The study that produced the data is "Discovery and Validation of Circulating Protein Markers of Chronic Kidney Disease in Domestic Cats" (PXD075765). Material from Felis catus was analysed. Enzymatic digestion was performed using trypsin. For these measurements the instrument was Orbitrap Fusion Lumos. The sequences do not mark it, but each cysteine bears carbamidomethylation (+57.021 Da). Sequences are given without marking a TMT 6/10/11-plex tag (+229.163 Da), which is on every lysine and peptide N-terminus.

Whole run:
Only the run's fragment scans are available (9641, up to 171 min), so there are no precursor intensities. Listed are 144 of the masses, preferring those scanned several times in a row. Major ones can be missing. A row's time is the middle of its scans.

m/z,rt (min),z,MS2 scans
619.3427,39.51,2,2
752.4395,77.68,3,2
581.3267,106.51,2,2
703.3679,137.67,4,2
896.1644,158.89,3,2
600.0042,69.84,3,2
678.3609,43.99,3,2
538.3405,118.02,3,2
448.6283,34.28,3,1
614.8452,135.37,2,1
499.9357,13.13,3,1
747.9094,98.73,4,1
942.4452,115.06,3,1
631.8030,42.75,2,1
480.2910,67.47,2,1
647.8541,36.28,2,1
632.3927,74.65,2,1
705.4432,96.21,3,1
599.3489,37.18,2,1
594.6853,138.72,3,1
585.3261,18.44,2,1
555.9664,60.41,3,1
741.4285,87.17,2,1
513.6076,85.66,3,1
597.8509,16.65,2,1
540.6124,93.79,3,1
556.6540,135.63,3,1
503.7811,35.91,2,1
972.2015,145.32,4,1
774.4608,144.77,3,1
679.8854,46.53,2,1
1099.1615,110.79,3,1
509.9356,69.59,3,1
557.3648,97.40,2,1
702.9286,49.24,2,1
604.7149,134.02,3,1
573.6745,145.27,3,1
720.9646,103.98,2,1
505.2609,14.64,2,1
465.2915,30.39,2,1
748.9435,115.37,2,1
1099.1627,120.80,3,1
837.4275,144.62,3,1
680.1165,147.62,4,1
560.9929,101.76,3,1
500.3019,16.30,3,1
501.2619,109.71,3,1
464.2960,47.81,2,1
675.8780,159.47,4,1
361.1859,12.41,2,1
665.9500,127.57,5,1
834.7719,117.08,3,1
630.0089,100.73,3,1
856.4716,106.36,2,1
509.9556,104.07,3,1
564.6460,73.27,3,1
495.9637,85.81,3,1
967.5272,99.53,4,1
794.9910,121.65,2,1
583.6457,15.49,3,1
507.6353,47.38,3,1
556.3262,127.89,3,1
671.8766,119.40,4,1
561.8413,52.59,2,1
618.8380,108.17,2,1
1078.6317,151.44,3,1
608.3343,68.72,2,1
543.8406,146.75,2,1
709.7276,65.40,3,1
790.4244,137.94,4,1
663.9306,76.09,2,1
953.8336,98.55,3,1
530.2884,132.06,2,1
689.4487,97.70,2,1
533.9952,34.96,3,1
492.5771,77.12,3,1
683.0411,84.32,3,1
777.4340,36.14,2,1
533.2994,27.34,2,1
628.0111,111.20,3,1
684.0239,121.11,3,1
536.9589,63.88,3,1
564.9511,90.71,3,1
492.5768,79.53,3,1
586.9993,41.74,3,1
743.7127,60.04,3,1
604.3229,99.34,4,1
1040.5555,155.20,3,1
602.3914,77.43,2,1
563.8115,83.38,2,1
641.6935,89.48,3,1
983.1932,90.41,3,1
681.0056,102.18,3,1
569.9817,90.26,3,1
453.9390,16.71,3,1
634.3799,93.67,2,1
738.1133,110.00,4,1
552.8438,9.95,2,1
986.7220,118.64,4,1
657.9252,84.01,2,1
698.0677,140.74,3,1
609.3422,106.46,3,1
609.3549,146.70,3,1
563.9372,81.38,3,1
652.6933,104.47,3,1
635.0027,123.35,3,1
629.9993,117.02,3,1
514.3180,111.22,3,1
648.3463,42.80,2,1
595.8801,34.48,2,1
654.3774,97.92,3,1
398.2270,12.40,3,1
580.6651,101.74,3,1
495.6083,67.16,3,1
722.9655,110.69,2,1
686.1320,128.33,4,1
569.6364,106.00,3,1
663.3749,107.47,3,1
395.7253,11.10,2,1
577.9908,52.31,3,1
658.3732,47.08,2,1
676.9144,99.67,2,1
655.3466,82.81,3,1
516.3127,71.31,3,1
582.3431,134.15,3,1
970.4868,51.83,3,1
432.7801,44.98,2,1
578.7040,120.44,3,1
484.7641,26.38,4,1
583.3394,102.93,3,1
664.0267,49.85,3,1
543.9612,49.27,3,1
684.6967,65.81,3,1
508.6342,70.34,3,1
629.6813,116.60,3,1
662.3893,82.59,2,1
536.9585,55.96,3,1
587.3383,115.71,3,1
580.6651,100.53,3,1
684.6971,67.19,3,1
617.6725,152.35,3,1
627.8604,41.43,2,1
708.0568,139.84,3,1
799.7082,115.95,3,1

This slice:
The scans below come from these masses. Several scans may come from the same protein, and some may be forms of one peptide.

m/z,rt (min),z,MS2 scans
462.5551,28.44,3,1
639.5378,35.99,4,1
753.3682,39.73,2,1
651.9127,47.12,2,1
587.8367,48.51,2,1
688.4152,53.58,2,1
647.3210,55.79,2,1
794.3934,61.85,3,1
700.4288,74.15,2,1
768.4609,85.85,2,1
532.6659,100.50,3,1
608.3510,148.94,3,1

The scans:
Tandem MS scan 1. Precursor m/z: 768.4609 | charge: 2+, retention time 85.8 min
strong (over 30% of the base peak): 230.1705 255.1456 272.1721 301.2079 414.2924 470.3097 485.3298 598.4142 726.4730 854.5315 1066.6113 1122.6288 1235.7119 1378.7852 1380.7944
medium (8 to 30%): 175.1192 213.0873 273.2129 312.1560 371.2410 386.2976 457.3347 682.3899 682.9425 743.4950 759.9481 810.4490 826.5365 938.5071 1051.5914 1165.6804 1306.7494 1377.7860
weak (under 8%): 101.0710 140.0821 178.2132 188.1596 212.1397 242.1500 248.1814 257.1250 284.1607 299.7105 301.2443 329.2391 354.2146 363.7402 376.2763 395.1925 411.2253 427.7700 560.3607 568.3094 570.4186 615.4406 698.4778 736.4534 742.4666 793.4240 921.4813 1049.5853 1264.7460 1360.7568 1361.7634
Annotated peaks:
- imm(Q), 101.0710
- y1, 175.1192
- internal-PD, 213.0873
- whole tag, 230.1705
- internal-LQ, 242.1500
- y2-NH3, 255.1456
- internal-QQ, 257.1250
- y2, 272.1721
- a1, 273.2129
- b1, 301.2079
- internal-PDV, 312.1560
- y3-NH3, 354.2146
- y3, 371.2410
- a2, 386.2976
- internal-PDVV, 411.2253
- b2, 414.2924
- a3, 457.3347
- y4, 470.3097
- b3, 485.3298
- y5-NH3, 568.3094
- a4, 570.4186
- b4, 598.4142
- y6, 682.3899
- a5, 698.4778
- b5, 726.4730
- prec-NH3^2+, 759.9481
- y7-NH3, 793.4240
- y7, 810.4490
- a6, 826.5365
- b6, 854.5315
- y8-NH3, 921.4813
- y8, 938.5071
- b8-NH3, 1049.5853
- y9, 1051.5914
- b8, 1066.6113
- y10, 1122.6288
- b9, 1165.6804
- y11, 1235.7119
- b10, 1264.7460
Match: ALALQQPDVVPR, 99%
Protein: Insulin like growth factor binding protein acid labile subunit (IGFALS, A0ABI7WBJ0)

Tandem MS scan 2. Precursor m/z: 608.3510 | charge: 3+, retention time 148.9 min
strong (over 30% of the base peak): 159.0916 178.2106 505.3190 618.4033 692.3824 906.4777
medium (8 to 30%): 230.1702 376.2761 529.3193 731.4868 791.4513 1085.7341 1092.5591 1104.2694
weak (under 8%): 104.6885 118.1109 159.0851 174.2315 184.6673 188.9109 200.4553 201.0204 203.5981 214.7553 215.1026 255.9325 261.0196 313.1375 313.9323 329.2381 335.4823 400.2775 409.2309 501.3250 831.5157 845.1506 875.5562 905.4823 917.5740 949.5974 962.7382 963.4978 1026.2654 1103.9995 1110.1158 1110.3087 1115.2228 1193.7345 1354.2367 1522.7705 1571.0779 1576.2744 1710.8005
Annotated peaks:
- imm(W), 159.0916
- internal-VD, 215.1026
- whole tag, 230.1702
- b1, 329.2381
- y1, 376.2761
- b2, 400.2775
- a3, 501.3250
- y2, 505.3190
- b3, 529.3193
- y3, 618.4033
- b4, 692.3824
- y4, 731.4868
- b5, 791.4513
- b6, 906.4777
- y5, 917.5740
- b7, 1092.5591
Match: VAEYVDWILEK, 99%
Protein: Kallikrein B1 (KLKB1, A0ABI7X684)

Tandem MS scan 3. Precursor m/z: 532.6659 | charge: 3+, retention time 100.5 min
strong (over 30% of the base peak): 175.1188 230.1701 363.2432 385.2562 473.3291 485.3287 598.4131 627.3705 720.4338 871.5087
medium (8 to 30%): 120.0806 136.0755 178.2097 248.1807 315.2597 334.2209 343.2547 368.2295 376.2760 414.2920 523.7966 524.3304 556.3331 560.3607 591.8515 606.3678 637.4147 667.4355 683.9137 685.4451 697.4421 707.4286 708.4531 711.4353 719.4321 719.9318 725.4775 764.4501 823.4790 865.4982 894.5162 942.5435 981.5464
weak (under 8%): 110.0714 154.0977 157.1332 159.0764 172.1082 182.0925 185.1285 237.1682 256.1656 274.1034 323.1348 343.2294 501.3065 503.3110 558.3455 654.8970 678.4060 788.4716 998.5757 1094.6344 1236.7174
Annotated peaks:
- internal-AL-CO, 157.1332
- internal-SA, 159.0764
- y1, 175.1188
- internal-AL, 185.1285
- whole tag, 230.1701
- internal-AAL, 256.1656
- internal-SAD, 274.1034
- a1, 315.2597
- b1, 343.2547
- y6^2+, 363.2432
- y3-NH3, 368.2295
- y3, 385.2562
- b2, 414.2920
- b3, 485.3287
- y4-NH3, 524.3304
- y10^2+, 556.3331
- y11^2+, 591.8515
- b4, 598.4131
- b10^2+, 606.3678
- y12^2+, 627.3705
- y5-NH3, 637.4147
- b11^2+, 654.8970
- b5-H2O, 667.4355
- b5, 685.4451
- y6-NH3, 708.4531
- b12^2+, 711.4353
- y6, 725.4775
- y7-NH3, 823.4790
- b7, 871.5087
- y8-NH3, 894.5162
- b8, 942.5435
- y9-NH3, 981.5464
- y9, 998.5757
- y10-NH3, 1094.6344
- y12-NH3, 1236.7174
Match: LAALSADALRPLR, 99%
Protein: Insulin like growth factor binding protein acid labile subunit (IGFALS, A0ABI7WBJ0)

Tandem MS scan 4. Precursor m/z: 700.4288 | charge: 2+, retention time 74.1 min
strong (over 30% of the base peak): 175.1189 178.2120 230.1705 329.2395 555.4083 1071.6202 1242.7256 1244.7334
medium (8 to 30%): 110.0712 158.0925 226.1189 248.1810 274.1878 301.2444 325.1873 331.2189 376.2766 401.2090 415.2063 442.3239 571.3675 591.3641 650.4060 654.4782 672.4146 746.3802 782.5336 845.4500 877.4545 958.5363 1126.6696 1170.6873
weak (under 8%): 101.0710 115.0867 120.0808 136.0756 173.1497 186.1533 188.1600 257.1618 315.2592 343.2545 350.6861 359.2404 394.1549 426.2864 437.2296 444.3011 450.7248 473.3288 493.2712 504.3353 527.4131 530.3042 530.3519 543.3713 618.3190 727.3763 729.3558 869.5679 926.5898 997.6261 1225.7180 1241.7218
Annotated peaks:
- imm(Q), 101.0710
- y1-NH3, 158.0925
- y1, 175.1189
- whole tag, 230.1705
- y2-NH3, 257.1618
- y2, 274.1878
- a1, 301.2444
- b1, 329.2395
- b2, 442.3239
- a3, 527.4131
- b3, 555.4083
- y6, 618.3190
- b4, 654.4782
- y7-NH3, 729.3558
- y7, 746.3802
- b5, 782.5336
- y8, 845.4500
- b6, 869.5679
- b7, 926.5898
- y9, 958.5363
- b8, 997.6261
- y10, 1071.6202
- b9, 1126.6696
Match: VLLVQSGAEVR, 99%
Protein: IgH variable region (A0A291NGU1)

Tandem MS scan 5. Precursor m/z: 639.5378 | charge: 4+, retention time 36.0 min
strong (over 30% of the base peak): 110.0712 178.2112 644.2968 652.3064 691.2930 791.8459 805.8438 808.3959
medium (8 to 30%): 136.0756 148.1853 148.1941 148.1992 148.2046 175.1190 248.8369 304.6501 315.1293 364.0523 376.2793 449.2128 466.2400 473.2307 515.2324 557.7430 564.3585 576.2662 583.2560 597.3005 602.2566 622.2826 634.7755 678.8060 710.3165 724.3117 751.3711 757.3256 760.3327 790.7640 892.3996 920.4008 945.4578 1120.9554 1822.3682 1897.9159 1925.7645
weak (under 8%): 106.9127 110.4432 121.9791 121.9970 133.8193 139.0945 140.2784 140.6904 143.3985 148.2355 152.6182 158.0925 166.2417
Annotated peaks:
- imm(H), 110.0712
- imm(Y), 136.0756
- y1-NH3, 158.0925
- y1, 175.1190
- internal-GEQ, 315.1293
- y3-NH3, 449.2128
- y3, 466.2400
- y8^2+, 473.2307
- b3, 576.2662
- b12^3+, 583.2560
- b13^3+, 602.2566
- y15^3+, 622.2826
- y10^2+, 634.7755
- b9^2+, 644.2968
- y5, 652.3064
- b4, 691.2930
- b10^2+, 724.3117
- y6, 751.3711
- b11^2+, 805.8438
- y7, 808.3959
- y8, 945.4578
Match: CADDVRPEDCYHGVGEQYR, 99%
Protein: Macrophage stimulating 1 (MST1, A0ABI7ZL80)

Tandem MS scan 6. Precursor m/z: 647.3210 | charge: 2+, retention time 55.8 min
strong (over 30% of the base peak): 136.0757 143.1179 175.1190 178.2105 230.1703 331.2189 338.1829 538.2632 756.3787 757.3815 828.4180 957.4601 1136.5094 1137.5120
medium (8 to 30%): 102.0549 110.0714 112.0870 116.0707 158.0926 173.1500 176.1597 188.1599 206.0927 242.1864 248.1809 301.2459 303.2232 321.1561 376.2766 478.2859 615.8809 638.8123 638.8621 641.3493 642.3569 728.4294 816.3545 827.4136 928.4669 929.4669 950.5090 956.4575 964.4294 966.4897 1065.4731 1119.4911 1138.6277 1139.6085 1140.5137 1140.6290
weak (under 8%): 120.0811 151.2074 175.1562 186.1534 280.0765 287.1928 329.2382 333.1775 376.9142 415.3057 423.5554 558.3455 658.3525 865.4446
Annotated peaks:
- imm(E), 102.0549
- imm(R-NH3), 112.0870
- imm(F), 120.0811
- imm(Y), 136.0757
- y1-NH3, 158.0926
- y1, 175.1190
- whole tag, 230.1703
- a1, 303.2232
- y2-NH3, 321.1561
- b1, 331.2189
- y2, 338.1829
- b2, 478.2859
- y4, 538.2632
- prec-NH3^2+, 638.8123
- b3, 641.3493
- b4, 756.3787
- y6, 816.3545
- b5, 827.4136
- a6, 928.4669
- b6, 956.4575
Match: TFYDAEYR, 99%
Protein: Kallikrein B1 (KLKB1, A0ABI7X684)

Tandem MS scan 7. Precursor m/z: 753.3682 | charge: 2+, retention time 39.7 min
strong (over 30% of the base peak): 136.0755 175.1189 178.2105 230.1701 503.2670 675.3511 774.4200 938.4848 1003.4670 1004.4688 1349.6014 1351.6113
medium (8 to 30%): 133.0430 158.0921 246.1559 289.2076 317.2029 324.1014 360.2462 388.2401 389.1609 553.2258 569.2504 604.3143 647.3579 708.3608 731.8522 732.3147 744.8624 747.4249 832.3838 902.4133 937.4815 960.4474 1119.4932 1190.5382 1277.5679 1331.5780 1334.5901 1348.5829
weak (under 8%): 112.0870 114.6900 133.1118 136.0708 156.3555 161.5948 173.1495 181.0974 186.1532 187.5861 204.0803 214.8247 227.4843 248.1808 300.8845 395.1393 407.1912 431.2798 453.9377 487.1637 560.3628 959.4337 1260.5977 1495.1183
Annotated peaks:
- imm(R-NH3), 112.0870
- imm(C(cam)), 133.0430
- imm(Y), 136.0755
- y1-NH3, 158.0921
- y1, 175.1189
- whole tag, 230.1701
- y2, 246.1559
- a1, 289.2076
- b1, 317.2029
- internal-YC, 324.1014
- a2, 360.2462
- b2, 388.2401
- y3-NH3, 389.1609
- internal-YCA, 395.1393
- internal-YYC, 487.1637
- b3, 503.2670
- y4, 569.2504
- b4, 604.3143
- a5, 647.3579
- b5, 675.3511
- y5, 732.3147
- b6, 774.4200
- y7, 902.4133
- b7, 937.4815
- y8, 1003.4670
Match: SADTAVYYCAR, 99%
Protein: IgH variable region (A0A291NGU1)

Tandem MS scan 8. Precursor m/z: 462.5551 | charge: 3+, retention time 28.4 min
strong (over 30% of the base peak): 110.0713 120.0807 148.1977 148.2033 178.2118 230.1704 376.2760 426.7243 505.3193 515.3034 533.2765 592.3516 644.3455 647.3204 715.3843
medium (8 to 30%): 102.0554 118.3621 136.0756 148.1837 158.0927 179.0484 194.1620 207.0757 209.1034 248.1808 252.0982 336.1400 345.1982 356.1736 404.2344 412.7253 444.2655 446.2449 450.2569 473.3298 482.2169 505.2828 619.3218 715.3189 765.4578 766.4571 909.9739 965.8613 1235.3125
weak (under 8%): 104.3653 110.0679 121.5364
Annotated peaks:
- imm(E), 102.0554
- imm(H), 110.0713
- imm(F), 120.0807
- y1, 179.0484
- whole tag, 230.1704
- y5^2+, 336.1400
- b1, 345.1982
- internal-AHF, 356.1736
- b6^2+, 426.7243
- b2, 444.2655
- b3, 515.3034
- b4, 644.3455
- b5, 715.3843
Match: DVAEAHFAHC, 99%
Protein: Insulin like growth factor binding protein acid labile subunit (IGFALS, A0ABI7WBJ0)

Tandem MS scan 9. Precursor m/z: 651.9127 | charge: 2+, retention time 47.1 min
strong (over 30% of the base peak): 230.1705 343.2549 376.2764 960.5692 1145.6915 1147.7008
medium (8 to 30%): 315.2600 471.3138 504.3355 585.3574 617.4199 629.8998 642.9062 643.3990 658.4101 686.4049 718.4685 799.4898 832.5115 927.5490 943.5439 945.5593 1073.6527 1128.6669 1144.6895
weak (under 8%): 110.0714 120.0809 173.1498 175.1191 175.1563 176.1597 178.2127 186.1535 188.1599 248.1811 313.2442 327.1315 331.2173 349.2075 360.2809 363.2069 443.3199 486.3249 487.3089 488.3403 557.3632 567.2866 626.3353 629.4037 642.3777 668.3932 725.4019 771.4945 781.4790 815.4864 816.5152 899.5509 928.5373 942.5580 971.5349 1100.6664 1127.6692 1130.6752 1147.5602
Annotated peaks:
- whole tag, 230.1705
- a1, 315.2600
- b1, 343.2549
- y1, 376.2764
- a2, 443.3199
- b2, 471.3138
- y2-H2O, 486.3249
- y2-NH3, 487.3089
- y2, 504.3355
- a3, 557.3632
- b3, 585.3574
- y3, 617.4199
- prec-H2O^2+, 642.9062
- prec-NH3^2+, 643.3990
- a4, 658.4101
- b4-H2O, 668.3932
- b4, 686.4049
- y4, 718.4685
- a5, 771.4945
- b5-H2O, 781.4790
- b5, 799.4898
- y5-NH3, 815.4864
- y5, 832.5115
- a6, 899.5509
- b6, 927.5490
- y6-H2O, 942.5580
- y6-NH3, 943.5439
- y6, 960.5692
Match: IQNTLQK, 98%
Protein: Kallikrein B1 (KLKB1, A0ABI7X684)

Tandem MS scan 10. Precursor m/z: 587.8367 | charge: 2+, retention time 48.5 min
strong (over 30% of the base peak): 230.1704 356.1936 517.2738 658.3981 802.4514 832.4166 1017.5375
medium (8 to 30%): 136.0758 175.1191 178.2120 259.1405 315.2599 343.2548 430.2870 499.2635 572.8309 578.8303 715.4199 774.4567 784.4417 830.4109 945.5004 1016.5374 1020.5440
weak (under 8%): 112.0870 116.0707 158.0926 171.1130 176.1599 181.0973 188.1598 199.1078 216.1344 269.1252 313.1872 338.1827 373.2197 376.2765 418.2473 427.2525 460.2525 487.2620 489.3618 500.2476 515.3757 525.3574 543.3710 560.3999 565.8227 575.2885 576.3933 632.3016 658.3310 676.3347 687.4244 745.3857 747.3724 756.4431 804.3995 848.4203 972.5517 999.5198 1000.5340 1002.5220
Annotated peaks:
- imm(R-NH3), 112.0870
- y1-NH3, 158.0926
- internal-PT-CO, 171.1130
- y1, 175.1191
- internal-PT-H2O, 181.0973
- internal-PT, 199.1078
- whole tag, 230.1704
- y5^2+, 259.1405
- a1, 315.2599
- b1, 343.2548
- y3-NH3, 356.1936
- y3, 373.2197
- b2, 430.2870
- y4, 460.2525
- y5-H2O, 499.2635
- y5-NH3, 500.2476
- a3, 515.3757
- y5, 517.2738
- b3-H2O, 525.3574
- b3, 543.3710
- prec-H2O^2+, 578.8303
- y6, 632.3016
- b4, 658.3981
- a5, 687.4244
- b5, 715.4199
- y7, 745.3857
- a6, 774.4567
- b6-H2O, 784.4417
- b6, 802.4514
- y8, 832.4166
Match: LSLDGSPTR, 99%
Protein: Kallikrein B1 (KLKB1, A0ABI7X684)

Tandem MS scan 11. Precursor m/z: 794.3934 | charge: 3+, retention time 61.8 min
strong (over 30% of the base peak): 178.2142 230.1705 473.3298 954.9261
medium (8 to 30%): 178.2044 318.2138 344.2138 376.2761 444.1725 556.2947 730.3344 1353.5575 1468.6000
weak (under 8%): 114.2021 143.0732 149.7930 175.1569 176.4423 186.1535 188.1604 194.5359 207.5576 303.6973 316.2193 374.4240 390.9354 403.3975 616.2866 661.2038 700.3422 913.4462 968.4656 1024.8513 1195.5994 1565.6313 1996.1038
Annotated peaks:
- whole tag, 230.1705
- a1, 316.2193
- b1, 344.2138
- y1, 376.2761
- internal-PWC, 444.1725
- y2, 473.3298
- b3, 556.2947
- b5, 700.3422
- y13^2+, 913.4462
- b14^2+, 954.9261
- b7-NH3, 968.4656
Match: NPDGSERPWCYTTDPK, 90%
Protein: Macrophage stimulating 1 (MST1, A0ABI7ZL80)

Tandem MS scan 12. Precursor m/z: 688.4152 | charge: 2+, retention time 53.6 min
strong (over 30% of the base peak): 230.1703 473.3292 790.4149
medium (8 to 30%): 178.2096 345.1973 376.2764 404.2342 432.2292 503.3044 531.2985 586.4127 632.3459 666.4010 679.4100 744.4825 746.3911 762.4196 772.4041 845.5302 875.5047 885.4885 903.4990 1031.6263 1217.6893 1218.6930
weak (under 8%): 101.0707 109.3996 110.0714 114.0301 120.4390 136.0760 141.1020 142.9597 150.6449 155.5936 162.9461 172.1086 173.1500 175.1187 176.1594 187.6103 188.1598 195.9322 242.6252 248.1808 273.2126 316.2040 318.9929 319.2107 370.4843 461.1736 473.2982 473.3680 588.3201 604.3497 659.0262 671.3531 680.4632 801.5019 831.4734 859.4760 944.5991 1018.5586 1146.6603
Annotated peaks:
- whole tag, 230.1703
- b1, 345.1973
- y1, 376.2764
- a2, 404.2342
- b2, 432.2292
- y2, 473.3292
- a3, 503.3044
- b3, 531.2985
- y3, 586.4127
- a4, 604.3497
- b4, 632.3459
- b5-H2O, 671.3531
- prec-H2O^2+, 679.4100
- y5, 744.4825
- a6, 762.4196
- b6-H2O, 772.4041
- b6, 790.4149
- y6, 845.5302
- a7, 875.5047
- b7-H2O, 885.4885
- b7, 903.4990
- y7, 944.5991
- y8, 1031.6263
Match: DSVTGTLPK, 99%
Protein: Kallikrein B1 (KLKB1, A0ABI7X684)

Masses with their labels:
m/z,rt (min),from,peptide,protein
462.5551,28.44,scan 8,DVAEAHFAHC,IGFALS
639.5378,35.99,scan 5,CADDVRPEDCYHGVGEQYR,MST1
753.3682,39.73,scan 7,SADTAVYYCAR,IgH variable region (A0A291NGU1)
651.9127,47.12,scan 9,IQNTLQK,KLKB1
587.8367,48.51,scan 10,LSLDGSPTR,KLKB1
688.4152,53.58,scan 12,DSVTGTLPK,KLKB1
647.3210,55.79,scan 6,TFYDAEYR,KLKB1
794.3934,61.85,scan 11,NPDGSERPWCYTTDPK,MST1
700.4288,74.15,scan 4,VLLVQSGAEVR,IgH variable region (A0A291NGU1)
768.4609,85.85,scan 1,ALALQQPDVVPR,IGFALS
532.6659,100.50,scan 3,LAALSADALRPLR,IGFALS
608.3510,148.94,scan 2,VAEYVDWILEK,KLKB1

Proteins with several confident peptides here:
- Scans 1, 3 and 8: 3 peptides of Insulin like growth factor binding protein acid labile subunit (IGFALS, A0ABI7WBJ0). These scans cover residues 637-649, 716-727 and 763-772 of its 772 residues.
- Scans 2, 6, 9, 10 and 12: 5 peptides of Kallikrein B1 (KLKB1, A0ABI7X684). These scans cover residues 95-103, 170-177, 365-373, 545-551 and 628-638 of its 648 residues.
- Scans 4 and 7: 2 peptides of IgH variable region (A0A291NGU1). These scans cover residues 21-31 and 107-117 of its 167 residues.
- Scans 5 and 11: 2 peptides of Macrophage stimulating 1 (MST1, A0ABI7ZL80). These scans cover residues 256-271 and 375-393 of its 725 residues.